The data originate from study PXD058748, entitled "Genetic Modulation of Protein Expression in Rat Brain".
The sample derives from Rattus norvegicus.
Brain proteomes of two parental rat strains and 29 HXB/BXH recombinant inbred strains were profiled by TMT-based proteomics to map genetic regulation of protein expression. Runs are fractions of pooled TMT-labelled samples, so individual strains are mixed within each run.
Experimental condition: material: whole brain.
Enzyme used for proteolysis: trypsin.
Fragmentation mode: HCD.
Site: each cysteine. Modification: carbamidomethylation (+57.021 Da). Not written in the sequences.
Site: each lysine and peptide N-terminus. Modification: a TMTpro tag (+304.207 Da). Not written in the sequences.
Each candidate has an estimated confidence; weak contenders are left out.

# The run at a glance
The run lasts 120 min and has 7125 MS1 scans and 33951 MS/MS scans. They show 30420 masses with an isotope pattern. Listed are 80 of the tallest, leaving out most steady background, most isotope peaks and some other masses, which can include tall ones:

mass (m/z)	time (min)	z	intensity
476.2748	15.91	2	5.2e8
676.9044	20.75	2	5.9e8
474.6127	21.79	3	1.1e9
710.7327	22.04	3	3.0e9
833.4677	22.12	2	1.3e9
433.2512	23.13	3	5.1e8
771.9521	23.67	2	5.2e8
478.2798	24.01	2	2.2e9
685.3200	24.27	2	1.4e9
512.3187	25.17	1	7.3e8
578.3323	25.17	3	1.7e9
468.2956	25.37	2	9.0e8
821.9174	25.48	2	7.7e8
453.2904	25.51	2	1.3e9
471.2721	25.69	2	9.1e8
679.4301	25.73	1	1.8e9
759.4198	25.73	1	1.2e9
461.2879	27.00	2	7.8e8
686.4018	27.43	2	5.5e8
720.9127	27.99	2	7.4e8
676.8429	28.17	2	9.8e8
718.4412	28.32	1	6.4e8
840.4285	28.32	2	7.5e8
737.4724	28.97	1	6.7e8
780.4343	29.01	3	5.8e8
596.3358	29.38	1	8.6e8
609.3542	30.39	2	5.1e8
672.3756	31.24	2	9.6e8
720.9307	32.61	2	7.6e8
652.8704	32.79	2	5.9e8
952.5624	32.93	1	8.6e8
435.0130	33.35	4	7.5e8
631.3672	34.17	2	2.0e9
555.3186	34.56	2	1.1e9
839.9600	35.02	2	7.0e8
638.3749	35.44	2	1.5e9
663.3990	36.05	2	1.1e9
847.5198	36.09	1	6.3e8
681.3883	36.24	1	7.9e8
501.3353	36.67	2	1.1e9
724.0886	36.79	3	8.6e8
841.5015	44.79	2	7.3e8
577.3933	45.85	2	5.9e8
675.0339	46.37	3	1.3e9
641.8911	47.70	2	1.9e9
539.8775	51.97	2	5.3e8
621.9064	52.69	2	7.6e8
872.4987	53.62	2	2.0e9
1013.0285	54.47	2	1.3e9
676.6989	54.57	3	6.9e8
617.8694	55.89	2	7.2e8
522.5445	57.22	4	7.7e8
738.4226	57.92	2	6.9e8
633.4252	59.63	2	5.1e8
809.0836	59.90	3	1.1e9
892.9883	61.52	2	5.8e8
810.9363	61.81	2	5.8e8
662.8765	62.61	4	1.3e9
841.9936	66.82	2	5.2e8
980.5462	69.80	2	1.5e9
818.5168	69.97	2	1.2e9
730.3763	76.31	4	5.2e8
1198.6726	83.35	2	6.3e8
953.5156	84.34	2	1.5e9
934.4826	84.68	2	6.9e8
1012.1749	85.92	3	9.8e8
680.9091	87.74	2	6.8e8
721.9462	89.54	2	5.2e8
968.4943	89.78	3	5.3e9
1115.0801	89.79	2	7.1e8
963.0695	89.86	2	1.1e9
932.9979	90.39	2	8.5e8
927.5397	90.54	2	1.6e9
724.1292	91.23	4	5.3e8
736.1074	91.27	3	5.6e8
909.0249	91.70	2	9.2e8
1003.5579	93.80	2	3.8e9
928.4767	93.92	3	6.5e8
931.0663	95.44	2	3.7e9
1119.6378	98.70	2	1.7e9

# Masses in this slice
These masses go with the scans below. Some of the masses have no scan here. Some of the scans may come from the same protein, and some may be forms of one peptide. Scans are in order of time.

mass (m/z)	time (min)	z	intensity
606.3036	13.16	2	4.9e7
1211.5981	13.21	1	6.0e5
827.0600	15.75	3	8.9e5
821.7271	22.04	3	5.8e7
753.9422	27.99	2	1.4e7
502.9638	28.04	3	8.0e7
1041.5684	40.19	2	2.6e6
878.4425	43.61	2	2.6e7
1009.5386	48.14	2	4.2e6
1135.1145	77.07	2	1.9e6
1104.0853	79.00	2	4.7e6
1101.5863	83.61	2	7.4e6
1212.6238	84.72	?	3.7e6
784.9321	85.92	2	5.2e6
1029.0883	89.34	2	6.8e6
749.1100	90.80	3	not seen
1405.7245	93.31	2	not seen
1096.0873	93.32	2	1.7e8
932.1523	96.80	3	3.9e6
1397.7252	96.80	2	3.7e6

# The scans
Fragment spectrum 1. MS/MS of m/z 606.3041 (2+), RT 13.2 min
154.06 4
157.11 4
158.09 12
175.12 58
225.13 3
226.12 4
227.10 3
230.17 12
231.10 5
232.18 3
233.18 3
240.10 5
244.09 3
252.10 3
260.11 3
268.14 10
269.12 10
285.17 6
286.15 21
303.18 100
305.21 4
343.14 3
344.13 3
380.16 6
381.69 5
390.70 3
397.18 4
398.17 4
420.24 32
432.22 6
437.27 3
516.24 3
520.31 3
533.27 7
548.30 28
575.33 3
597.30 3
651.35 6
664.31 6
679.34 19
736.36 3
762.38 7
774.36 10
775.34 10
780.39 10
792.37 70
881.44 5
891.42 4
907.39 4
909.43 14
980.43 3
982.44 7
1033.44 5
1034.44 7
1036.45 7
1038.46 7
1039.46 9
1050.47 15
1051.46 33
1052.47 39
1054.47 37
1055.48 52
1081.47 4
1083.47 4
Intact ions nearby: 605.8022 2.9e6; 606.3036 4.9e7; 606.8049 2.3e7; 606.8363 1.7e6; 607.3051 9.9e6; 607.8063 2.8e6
Explained peaks:
y1-H2O	157.11
y1-NH3	158.09
y1	175.12
internal TE	231.10
internal QM	260.11
y2-H2O	285.17
y2-NH3	286.15
y2	303.18
cleaved tag	305.21
b1	420.24
y3	432.22
y4-NH3	516.24
a2	520.31
y4	533.27
b2	548.30
precursor-H2O^2+	597.30
a3	651.35
y5	664.31
b3	679.34
b4-H2O	762.38
y6-H2O	774.36
y6-NH3	775.34
b4	780.39
y6	792.37
a5	881.44
b5-H2O	891.42
b5	909.43
First choice: DQMTEQR (99%)

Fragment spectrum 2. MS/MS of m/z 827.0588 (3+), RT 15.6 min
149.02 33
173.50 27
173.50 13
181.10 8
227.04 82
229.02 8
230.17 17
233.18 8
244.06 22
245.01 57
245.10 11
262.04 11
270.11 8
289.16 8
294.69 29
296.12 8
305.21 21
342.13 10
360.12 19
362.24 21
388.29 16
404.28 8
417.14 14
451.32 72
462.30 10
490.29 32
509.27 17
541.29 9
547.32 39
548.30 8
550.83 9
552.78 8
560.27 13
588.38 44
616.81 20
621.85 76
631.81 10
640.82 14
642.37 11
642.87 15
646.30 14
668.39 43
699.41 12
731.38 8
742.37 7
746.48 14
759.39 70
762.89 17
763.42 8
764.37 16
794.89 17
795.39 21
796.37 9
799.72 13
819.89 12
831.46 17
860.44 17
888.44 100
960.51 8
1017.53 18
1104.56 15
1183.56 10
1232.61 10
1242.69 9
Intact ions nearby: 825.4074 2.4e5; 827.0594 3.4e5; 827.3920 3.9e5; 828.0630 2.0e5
Explained peaks:
internal PM[Oxidation]	245.10
internal GPD	270.11
y2^2+	294.69
cleaved tag	305.21
internal PDE	342.13
internal PM[Oxidation]D	360.12
b1	362.24
internal PM[Oxidation]DG	417.14
y1	451.32
a2	462.30
b2	490.29
y6^2+	509.27
b3	547.32
y7^2+	552.78
y2	588.38
y9^2+	616.81
y3-H2O	699.41
b5-NH3	742.37
b5	759.39
y12-CH4SO^2+	764.37
y12^2+	796.37
y4	831.46
a6	860.44
b6	888.44
y5	960.51
y6	1017.53
y7	1104.56
b9-CH4SO	1183.56
y9	1232.61
First choice: GQGPDEPM[Oxidation]DGASGENEHK (99%)

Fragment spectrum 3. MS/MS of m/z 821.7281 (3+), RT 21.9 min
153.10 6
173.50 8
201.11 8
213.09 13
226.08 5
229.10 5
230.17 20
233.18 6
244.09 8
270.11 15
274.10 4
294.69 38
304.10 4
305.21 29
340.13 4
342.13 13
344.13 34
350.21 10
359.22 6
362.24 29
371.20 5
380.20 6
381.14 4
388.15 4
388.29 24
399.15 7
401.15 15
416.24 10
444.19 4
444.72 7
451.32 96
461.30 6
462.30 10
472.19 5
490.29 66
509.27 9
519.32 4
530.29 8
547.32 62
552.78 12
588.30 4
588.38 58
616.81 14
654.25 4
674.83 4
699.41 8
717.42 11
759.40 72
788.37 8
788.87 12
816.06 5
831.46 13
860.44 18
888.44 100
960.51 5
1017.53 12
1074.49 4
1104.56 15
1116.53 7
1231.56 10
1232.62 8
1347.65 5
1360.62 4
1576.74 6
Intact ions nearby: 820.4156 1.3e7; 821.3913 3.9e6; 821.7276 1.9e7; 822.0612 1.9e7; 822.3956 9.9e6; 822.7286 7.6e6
Relative to scan 2, this peptide measures about 15.99 Da lighter. Shared peaks include that scan's y4, y5, y6, y6^2+, y7, y7^2+, y9 and y9^2+. Shifted by that mass, divided by the ion's charge: that scan's y12^2+ to 788.37.
Explained peaks:
internal PM-CO	201.11
internal PD	213.09
internal EN-H2O	226.08
internal PM	229.10
internal EN	244.09
internal GPD	270.11
internal SGE	274.10
y2^2+	294.69
internal MDG	304.10
cleaved tag	305.21
internal PDE	342.13
internal PMD	344.13
y3-H2O^2+	350.21
y3^2+	359.22
b1	362.24
internal SGEN	388.15
internal GPDE	399.15
internal PMDG	401.15
y4^2+	416.24
y1	451.32
a2	462.30
internal PMDGA	472.19
b2	490.29
y6^2+	509.27
a3	519.32
b3-NH3	530.29
b3	547.32
y7^2+	552.78
y8^2+	588.30
y2	588.38
y9^2+	616.81
y3-H2O	699.41
y3	717.42
b5	759.40
y12^2+	788.37
y12^2+ isotope	788.87
precursor-NH3^3+	816.06
y4	831.46
a6	860.44
b6	888.44
y5	960.51
y6	1017.53
y7	1104.56
b8	1116.53
b9	1231.56
y9	1232.62
y10	1347.65
First choice: GQGPDEPMDGASGENEHK (99%)

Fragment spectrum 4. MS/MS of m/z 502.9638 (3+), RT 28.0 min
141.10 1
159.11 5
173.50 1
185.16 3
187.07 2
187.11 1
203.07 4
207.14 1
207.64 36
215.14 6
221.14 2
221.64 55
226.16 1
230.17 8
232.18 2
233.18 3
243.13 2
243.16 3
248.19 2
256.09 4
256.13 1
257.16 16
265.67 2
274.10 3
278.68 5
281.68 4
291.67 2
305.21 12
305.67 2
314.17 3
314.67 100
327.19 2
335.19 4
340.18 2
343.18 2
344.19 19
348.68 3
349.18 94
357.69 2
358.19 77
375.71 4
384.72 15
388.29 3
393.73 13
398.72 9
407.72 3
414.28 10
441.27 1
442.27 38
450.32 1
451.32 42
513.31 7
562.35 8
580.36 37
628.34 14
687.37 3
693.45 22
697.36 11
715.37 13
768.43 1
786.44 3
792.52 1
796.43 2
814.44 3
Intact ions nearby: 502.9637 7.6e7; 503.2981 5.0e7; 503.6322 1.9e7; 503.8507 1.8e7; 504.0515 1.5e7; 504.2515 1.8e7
Explained peaks:
internal SV-CO	159.11
internal AD	187.07
internal SV	187.11
internal DS	203.07
internal LE-CO	215.14
b1^2+	221.64
y1^2+	226.16
internal LE	243.13
internal ADS-H2O	256.09
b2^2+	257.16
internal ADS	274.10
y2-H2O^2+	281.68
cleaved tag	305.21
b3-H2O^2+	305.67
b3^2+	314.67
b4-H2O^2+	349.18
b4^2+	358.19
b5-H2O^2+	398.72
b5^2+	407.72
a1	414.28
b1	442.27
y1	451.32
b2	513.31
y2-H2O	562.35
y2	580.36
b3	628.34
a4	687.37
y3	693.45
b4-H2O	697.36
b4	715.37
a5	786.44
y4	792.52
b5-H2O	796.43
b5	814.44
First choice: HADSVLEK (99%)

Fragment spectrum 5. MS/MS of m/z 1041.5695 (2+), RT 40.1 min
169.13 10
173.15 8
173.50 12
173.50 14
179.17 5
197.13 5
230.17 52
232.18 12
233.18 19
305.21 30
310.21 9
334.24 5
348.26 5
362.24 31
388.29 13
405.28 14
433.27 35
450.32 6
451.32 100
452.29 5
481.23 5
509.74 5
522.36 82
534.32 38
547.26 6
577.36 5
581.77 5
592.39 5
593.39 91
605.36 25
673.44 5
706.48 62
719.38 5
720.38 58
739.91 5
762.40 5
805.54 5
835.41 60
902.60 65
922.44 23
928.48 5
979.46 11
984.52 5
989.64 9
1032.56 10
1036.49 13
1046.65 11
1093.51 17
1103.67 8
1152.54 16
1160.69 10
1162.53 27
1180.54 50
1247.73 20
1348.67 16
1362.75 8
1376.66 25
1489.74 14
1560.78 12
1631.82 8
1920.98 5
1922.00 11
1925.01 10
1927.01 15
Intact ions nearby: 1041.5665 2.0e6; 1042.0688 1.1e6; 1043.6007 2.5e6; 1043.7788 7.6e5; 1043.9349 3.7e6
Explained peaks:
internal PV-CO	169.13
internal PV	197.13
cleaved tag	305.21
internal PVL	310.21
a1	334.24
b1	362.24
a2	405.28
b2	433.27
y1	451.32
internal PVLAA	452.29
y2	522.36
b3	534.32
a4	577.36
y3	593.39
b4	605.36
y4	706.48
b5	720.38
y5	805.54
b6	835.41
y6	902.60
b7	922.44
b8	979.46
y7	989.64
precursor-H2O^2+	1032.56
b9	1036.49
y8	1046.65
b10	1093.51
y9	1103.67
a11	1152.54
y10	1160.69
b11-H2O	1162.53
b11	1180.54
y11	1247.73
a13	1348.67
y12	1362.75
b13	1376.66
b14	1489.74
b15	1560.78
b16	1631.82
First choice: GATADDSGGGSPVLAAK (99%)

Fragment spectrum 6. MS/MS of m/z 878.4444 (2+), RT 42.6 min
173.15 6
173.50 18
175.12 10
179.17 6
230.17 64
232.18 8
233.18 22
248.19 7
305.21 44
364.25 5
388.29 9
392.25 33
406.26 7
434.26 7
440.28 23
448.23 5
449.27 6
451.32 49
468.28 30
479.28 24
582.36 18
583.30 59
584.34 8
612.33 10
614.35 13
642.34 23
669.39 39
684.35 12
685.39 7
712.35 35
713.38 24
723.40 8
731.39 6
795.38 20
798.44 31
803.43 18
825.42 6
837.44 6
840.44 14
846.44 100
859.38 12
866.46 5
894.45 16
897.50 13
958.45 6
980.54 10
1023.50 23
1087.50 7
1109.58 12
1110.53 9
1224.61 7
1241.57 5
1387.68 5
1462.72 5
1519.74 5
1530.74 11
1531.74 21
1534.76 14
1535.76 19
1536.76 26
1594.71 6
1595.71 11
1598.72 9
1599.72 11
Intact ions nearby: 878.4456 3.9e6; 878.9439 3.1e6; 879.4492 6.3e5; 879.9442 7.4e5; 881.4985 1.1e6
Explained peaks:
cleaved tag	305.21
a1	440.28
y1	451.32
b1	468.28
y2	582.36
b2	583.30
y3	669.39
a3	684.35
b3	712.35
b4-CH4SO	795.38
y4	798.44
precursor-CH4SO^2+	846.44
b4	859.38
b5-CH4SO	894.45
y5	897.50
b5	958.45
y6-CH4SO	980.54
b6-CH4SO	1023.50
b6	1087.50
y7-CH4SO	1109.58
b7-CH4SO	1110.53
y8-CH4SO	1224.61
b8-CH4SO	1241.57
First choice: YDEM[Oxidation]VESMK (99%)

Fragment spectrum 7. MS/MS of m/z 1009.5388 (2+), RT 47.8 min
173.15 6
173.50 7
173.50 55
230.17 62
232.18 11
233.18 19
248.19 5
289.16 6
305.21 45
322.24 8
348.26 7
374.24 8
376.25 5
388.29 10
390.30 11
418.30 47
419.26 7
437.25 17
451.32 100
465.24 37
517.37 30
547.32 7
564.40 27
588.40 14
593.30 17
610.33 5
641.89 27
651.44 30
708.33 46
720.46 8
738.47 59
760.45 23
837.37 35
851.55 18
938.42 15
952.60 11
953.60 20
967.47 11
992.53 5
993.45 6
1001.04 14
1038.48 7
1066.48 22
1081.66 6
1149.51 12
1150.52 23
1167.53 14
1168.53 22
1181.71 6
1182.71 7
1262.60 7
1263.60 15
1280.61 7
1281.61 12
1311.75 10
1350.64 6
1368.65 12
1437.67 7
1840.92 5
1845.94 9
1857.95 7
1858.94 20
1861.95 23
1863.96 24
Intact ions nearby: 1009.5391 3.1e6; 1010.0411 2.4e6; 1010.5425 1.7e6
Explained peaks:
cleaved tag	305.21
a1	437.25
y1	451.32
b1	465.24
y2	564.40
b2	593.30
y3	651.44
b3	708.33
y4-H2O	720.46
y4	738.47
b4	837.37
y5	851.55
b5	938.42
y6	952.60
a6	1038.48
b6	1066.48
b7-H2O	1149.51
b7	1167.53
y8	1181.71
y8 isotope	1182.71
b8-H2O	1262.60
b8	1280.61
First choice: CQDETQTISSLK (99%)

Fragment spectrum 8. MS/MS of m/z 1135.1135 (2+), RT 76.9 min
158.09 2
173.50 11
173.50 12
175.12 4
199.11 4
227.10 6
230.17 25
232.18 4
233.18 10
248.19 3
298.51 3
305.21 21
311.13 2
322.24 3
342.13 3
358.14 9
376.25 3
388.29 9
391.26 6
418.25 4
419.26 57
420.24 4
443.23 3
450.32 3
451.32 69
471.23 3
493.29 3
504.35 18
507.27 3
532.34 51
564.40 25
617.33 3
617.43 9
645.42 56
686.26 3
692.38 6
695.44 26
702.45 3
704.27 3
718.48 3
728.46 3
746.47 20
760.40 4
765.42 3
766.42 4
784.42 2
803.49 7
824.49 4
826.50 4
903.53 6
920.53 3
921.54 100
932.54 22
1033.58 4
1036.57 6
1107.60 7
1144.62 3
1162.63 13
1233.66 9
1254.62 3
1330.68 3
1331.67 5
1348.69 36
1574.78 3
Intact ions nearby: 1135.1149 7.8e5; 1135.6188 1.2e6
Explained peaks:
internal PE-CO	199.11
internal PE	227.10
cleaved tag	305.21
internal DPE	342.13
internal PEM	358.14
a1	391.26
b1	419.26
y1	451.32
internal PEMI	471.23
a2	504.35
b2	532.34
y2	564.40
a3	617.43
b3	645.42
y3	695.44
a4	718.48
b4-H2O	728.46
b4	746.47
b5	803.49
y4	824.49
y5-H2O	903.53
y5	921.54
b6	932.54
b7	1033.58
y6	1036.57
y7	1107.60
b8-H2O	1144.62
b8	1162.63
b9	1233.66
b10-H2O	1330.68
b10-NH3	1331.67
b10	1348.69
b12	1574.78
First choice: NLLTGETEADPEMIK (99%)

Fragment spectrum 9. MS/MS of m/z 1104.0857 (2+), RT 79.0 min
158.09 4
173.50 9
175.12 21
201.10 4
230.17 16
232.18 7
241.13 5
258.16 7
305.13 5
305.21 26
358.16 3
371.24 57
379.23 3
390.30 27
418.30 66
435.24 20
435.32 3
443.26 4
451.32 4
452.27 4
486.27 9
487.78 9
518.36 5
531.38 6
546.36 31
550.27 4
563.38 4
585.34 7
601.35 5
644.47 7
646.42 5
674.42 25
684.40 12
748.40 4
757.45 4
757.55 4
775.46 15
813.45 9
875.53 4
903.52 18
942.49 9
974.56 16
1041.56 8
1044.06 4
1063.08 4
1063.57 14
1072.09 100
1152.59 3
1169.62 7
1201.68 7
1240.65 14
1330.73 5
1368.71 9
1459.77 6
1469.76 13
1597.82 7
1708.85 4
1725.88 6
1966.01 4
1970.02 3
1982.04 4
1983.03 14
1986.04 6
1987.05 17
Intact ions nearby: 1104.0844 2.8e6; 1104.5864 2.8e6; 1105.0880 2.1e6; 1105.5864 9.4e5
Explained peaks:
y1-NH3	158.09
y1	175.12
y2-CH4SO	258.16
y2-NH3	305.13
cleaved tag	305.21
internal VEE	358.16
y3-CH4SO	371.24
a1	390.30
b1	418.30
y3	435.24
y4-CH4SO	486.27
a2	518.36
b2	546.36
y4	550.27
y5-CH4SO	585.34
a3	646.42
b3	674.42
y6-CH4SO	684.40
y6	748.40
b4-H2O	757.45
b4	775.46
y7-CH4SO	813.45
a5	875.53
b5	903.52
y8-CH4SO	942.49
b6	974.56
y9-CH4SO	1041.56
precursor-CH4SO^2+	1072.09
y10-CH4SO	1169.62
b8	1201.68
y11-CH4SO	1240.65
b9	1330.73
y12-CH4SO	1368.71
b10	1459.77
y13-CH4SO	1469.76
y14-CH4SO	1597.82
y15-CH4SO	1725.88
First choice: LQQTQAQVEEVVDIM[Oxidation]R (99%)

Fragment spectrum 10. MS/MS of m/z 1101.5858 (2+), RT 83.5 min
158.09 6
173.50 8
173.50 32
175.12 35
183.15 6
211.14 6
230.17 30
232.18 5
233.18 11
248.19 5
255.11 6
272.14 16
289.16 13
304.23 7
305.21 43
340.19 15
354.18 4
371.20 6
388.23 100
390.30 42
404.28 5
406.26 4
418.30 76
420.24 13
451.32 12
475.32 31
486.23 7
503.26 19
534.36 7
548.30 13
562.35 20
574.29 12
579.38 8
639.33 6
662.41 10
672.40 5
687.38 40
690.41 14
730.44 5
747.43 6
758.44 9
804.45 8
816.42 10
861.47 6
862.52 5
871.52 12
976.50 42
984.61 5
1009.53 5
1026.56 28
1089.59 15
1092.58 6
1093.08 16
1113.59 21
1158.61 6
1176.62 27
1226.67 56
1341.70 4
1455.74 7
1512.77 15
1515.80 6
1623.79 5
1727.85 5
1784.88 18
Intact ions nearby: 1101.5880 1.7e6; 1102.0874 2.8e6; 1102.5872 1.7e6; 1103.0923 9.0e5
Explained peaks:
y1-NH3	158.09
y1	175.12
internal PL-CO	183.15
internal PL	211.14
y2-NH3	272.14
y2	289.16
cleaved tag	305.21
internal PLE	340.19
y3-NH3	371.20
y3	388.23
a1	390.30
b1	418.30
b2	475.32
y4-NH3	486.23
y4	503.26
a3	534.36
b3	562.35
y5	574.29
internal PLELAD	639.33
a4	662.41
b4-H2O	672.40
y6	687.38
b4	690.41
b5	747.43
b6	804.45
y7	816.42
b7	861.47
b8	976.50
y9-NH3	1009.53
y9	1026.56
b9	1089.59
precursor-H2O^2+	1092.58
precursor-NH3^2+	1093.08
y10	1113.59
b10-H2O	1158.61
b10	1176.62
y11	1226.67
y12	1341.70
y14	1455.74
y15	1512.77
b13	1515.80
y16-NH3	1623.79
y17	1727.85
y18	1784.88
First choice: LGSQGGGDLSPLELADVNR (99%)

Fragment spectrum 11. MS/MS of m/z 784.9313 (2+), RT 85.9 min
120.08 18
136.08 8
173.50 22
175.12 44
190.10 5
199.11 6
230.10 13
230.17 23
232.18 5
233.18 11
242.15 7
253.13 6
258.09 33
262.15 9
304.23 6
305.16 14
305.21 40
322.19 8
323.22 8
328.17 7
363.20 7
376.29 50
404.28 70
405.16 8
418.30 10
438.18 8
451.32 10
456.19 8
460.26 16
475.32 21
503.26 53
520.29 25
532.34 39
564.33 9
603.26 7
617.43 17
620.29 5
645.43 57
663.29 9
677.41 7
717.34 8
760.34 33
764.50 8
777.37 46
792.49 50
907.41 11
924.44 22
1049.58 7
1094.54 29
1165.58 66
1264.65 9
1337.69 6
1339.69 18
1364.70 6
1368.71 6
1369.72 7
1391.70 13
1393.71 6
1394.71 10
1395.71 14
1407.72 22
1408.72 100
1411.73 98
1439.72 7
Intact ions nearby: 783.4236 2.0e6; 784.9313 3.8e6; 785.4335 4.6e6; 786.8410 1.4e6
Explained peaks:
imm. F	120.08
y1	175.12
internal PT	199.11
internal PC-CO	230.10
internal AGI	242.15
internal PC	258.09
y2-NH3	305.16
cleaved tag	305.21
y2	322.19
a1	376.29
b1	404.28
internal FPC	405.16
internal PCPT	456.19
b2	475.32
y4-NH3	503.26
y4	520.29
b3	532.34
internal PCPTF	603.26
a4	617.43
b4	645.43
y5-NH3	663.29
y6-NH3	760.34
a5	764.50
y6	777.37
b5	792.49
y7-NH3	907.41
y7	924.44
b7	1049.58
y9	1094.54
y10	1165.58
First choice: VAGIFPCPTFR (99%)

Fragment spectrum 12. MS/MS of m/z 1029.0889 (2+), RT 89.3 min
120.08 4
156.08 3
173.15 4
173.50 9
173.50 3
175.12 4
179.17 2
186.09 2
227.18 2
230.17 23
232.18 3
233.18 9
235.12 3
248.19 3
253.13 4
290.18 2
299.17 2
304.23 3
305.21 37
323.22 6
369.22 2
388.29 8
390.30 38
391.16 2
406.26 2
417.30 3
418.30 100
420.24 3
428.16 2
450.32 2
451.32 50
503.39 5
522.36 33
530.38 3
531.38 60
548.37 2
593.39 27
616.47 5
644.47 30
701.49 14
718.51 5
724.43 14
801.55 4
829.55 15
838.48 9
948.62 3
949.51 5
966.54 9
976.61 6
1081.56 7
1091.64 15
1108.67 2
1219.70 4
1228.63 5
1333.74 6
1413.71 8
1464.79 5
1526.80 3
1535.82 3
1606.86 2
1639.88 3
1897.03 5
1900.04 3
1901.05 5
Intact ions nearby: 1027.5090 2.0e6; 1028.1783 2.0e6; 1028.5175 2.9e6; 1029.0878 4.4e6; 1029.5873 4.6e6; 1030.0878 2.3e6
Explained peaks:
imm. F	120.08
internal GQ	186.09
internal IL	227.18
internal LGQ	299.17
cleaved tag	305.21
a1	390.30
internal QFD	391.16
b1	418.30
y1	451.32
a2	503.39
y2	522.36
b2	531.38
y3	593.39
a3	616.47
b3	644.47
b4	701.49
y4	724.43
a5	801.55
b5	829.55
y5	838.48
a6	948.62
y6-NH3	949.51
y6	966.54
b6	976.61
y7	1081.56
b7	1091.64
b8	1219.70
y8	1228.63
b9	1333.74
y10	1413.71
b10	1464.79
y11	1526.80
b11	1535.82
b12	1606.86
y12	1639.88
First choice: IILGQFDQNMAAK (99%)

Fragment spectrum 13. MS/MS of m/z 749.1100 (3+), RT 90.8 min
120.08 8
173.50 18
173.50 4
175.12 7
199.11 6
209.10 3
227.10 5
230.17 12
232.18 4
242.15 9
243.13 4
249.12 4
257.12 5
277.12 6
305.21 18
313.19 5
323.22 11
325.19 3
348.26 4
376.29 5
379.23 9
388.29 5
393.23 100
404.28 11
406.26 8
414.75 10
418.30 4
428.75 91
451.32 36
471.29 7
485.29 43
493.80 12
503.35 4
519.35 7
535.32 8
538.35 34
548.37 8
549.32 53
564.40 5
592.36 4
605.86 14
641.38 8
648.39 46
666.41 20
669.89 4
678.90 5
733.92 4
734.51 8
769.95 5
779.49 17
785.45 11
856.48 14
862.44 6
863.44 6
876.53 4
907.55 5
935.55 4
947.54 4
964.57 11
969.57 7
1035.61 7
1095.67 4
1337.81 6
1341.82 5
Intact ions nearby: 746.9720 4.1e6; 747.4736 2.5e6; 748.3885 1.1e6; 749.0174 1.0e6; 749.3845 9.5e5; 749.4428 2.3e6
Explained peaks:
internal HA	209.10
internal LQ	242.15
internal LE	243.13
internal AGQ	257.12
cleaved tag	305.21
internal ALQ	313.19
b4^2+	393.23
b1	406.26
b5^2+	428.75
y1	451.32
b6^2+	485.29
b2	519.35
y2	538.35
b7^2+	549.32
b8^2+	605.86
b9^2+	641.38
b3	648.39
y3	666.41
b10^2+	669.89
b11^2+	733.92
y4	779.49
b4	785.45
b5	856.48
y5	907.55
y6-NH3	947.54
y6	964.57
b6	969.57
y7	1035.61
First choice: TLEHALQLAGQLQSK (99%)

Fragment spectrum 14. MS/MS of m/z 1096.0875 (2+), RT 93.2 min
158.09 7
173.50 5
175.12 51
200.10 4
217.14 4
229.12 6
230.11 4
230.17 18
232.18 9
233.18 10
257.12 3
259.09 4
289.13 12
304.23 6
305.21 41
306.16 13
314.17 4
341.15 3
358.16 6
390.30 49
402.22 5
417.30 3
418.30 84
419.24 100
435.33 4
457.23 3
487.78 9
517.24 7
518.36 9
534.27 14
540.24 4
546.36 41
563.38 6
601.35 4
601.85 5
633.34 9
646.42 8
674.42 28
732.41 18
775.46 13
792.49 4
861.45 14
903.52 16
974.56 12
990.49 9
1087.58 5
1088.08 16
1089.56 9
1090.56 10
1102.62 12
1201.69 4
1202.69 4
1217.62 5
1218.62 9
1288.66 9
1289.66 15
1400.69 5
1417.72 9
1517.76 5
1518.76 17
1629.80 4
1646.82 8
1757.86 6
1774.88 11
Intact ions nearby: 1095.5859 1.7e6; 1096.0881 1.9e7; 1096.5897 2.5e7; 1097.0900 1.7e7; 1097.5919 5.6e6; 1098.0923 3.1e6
Relative to scan 9, this peptide measures about 16.00 Da lighter. The peaks in common include scan 9's b1, b2, b3, b4, b5, b6, b8 and y1. Moved by the same mass: that scan's y3 to 419.24, y4 to 534.27, y6 to 732.41.
Explained peaks:
y1-NH3	158.09
y1	175.12
internal QA	200.10
internal VE	229.12
internal QT	230.11
internal QQ	257.12
internal EE	259.09
y2-NH3	289.13
cleaved tag	305.21
y2	306.16
internal VVD	314.17
internal VEE	358.16
a1	390.30
y3-NH3	402.22
b1	418.30
y3	419.24
internal VEEV	457.23
y4-NH3	517.24
a2	518.36
y4	534.27
b2	546.36
y5	633.34
a3	646.42
b3	674.42
y6	732.41
b4	775.46
y7	861.45
b5	903.52
b6	974.56
y8	990.49
precursor-NH3^2+	1087.58
y9	1089.56
y9 isotope	1090.56
b7	1102.62
b8	1201.69
b8 isotope	1202.69
y10	1217.62
y11	1288.66
y13	1517.76
First choice: LQQTQAQVEEVVDIMR (99%)

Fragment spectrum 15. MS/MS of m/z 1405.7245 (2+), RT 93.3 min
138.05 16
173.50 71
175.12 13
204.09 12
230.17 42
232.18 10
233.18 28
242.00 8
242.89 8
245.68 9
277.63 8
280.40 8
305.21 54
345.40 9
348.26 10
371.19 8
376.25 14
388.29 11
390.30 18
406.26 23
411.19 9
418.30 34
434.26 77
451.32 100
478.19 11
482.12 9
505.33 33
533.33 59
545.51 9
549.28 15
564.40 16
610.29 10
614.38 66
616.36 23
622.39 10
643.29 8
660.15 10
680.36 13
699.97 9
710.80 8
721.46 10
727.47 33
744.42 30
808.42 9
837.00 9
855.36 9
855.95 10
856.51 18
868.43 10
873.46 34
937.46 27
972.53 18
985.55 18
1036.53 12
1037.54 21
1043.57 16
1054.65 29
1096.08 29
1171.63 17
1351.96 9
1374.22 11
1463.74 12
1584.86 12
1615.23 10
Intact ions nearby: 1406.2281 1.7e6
Explained peaks:
cleaved tag	305.21
a1	406.26
b1	434.26
y1	451.32
internal SQFD	478.19
a2	505.33
b2	533.33
y2	614.38
b3-CH4SO	616.36
b3	680.36
y3	727.47
b4-CH4SO	744.42
b4	808.42
y4	856.51
b5-CH4SO	873.46
b5	937.46
b6-CH4SO	972.53
y5	985.55
b6	1036.53
b7-CH4SO	1043.57
b8-CH4SO	1171.63
First choice: EVM[Oxidation]QEVAQLSQFDEELYK (99%)

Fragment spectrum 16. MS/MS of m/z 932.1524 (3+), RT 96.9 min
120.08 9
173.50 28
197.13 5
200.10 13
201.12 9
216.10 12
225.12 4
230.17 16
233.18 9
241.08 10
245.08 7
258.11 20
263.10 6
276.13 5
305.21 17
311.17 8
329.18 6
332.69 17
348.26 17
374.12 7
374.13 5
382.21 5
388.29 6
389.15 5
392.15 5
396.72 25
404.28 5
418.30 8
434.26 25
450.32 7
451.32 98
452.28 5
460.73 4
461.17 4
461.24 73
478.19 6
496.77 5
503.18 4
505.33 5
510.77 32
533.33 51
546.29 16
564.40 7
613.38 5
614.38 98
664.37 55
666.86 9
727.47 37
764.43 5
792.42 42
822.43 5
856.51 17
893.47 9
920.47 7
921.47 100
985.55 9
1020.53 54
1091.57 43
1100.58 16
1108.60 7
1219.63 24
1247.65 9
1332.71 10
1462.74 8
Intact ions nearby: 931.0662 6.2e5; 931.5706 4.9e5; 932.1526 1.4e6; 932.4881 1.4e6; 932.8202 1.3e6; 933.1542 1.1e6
Against scan 15, this peptide measures about 16.00 Da lighter. Shared peaks include scan 15's b1, b2, y1, y2, y3, y4 and y5. Shifted by that mass: scan 15's b3 to 664.37, b4 to 792.42, b5 to 921.47, b6 to 1020.53.
Explained peaks:
imm. F	120.08
internal AQ	200.10
internal LS	201.12
internal SQ	216.10
internal DE	245.08
internal QE	258.11
internal FD	263.10
internal QF	276.13
cleaved tag	305.21
internal QLS-H2O	311.17
internal QLS	329.18
internal DEE	374.12
internal FDE-H2O	374.13
internal MQE	389.15
internal FDE	392.15
b1	434.26
y1	451.32
internal SQFD	478.19
a2	505.33
b2	533.33
y2	614.38
b3	664.37
y3	727.47
a4	764.43
b4	792.42
y4	856.51
a5	893.47
b5	921.47
y5	985.55
b6	1020.53
b7	1091.57
y6	1100.58
b8	1219.63
y7	1247.65
b9	1332.71
y9	1462.74
First choice: EVMQEVAQLSQFDEELYK (99%)

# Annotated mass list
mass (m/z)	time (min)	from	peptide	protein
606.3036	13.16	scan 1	DQMTEQR	Itpr1
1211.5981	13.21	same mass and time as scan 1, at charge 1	DQMTEQR	Itpr1
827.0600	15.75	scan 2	GQGPDEPM[Oxidation]DGASGENEHK	Itpr1
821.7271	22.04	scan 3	GQGPDEPMDGASGENEHK	Itpr1
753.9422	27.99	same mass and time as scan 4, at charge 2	HADSVLEK	Itpr1
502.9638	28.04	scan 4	HADSVLEK	Itpr1
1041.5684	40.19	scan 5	GATADDSGGGSPVLAAK	Fmn2
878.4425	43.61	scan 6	YDEM[Oxidation]VESMK	Ywhae
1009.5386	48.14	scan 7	CQDETQTISSLK	Eps15l1
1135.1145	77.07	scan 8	NLLTGETEADPEMIK	Clptm1
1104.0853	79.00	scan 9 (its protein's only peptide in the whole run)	LQQTQAQVEEVVDIM[Oxidation]R	Vamp1 (rests on one peptide)
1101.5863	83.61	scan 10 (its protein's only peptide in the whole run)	LGSQGGGDLSPLELADVNR	Fam234b (rests on one peptide)
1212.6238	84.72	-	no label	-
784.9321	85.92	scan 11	VAGIFPCPTFR	Clptm1
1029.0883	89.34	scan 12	IILGQFDQNMAAK	Gabbr2
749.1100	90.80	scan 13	TLEHALQLAGQLQSK	Dst
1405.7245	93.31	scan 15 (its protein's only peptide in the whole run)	EVM[Oxidation]QEVAQLSQFDEELYK	Sars1 (rests on one peptide)
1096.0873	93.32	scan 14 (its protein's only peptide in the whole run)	LQQTQAQVEEVVDIMR	Vamp1 (rests on one peptide)
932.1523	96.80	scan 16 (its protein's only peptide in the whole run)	EVMQEVAQLSQFDEELYK	Sars1 (rests on one peptide)
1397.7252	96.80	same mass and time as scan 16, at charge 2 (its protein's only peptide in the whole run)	EVMQEVAQLSQFDEELYK	Sars1 (rests on one peptide)

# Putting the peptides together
- Scans 1, 2, 3 and 4: 3 peptides of Inositol 1,4,5-trisphosphate-gated calcium channel ITPR1 (Itpr1, P29994). These scans cover residues 1136-1153, 1470-1477 and 2721-2727 of its 2750 residues.
- Scans 8 and 11: 2 peptides of CLPTM1 regulator of GABA type A receptor forward trafficking (Clptm1, A0ABK0M049). These scans cover residues 230-244 and 468-478 of its 684 residues.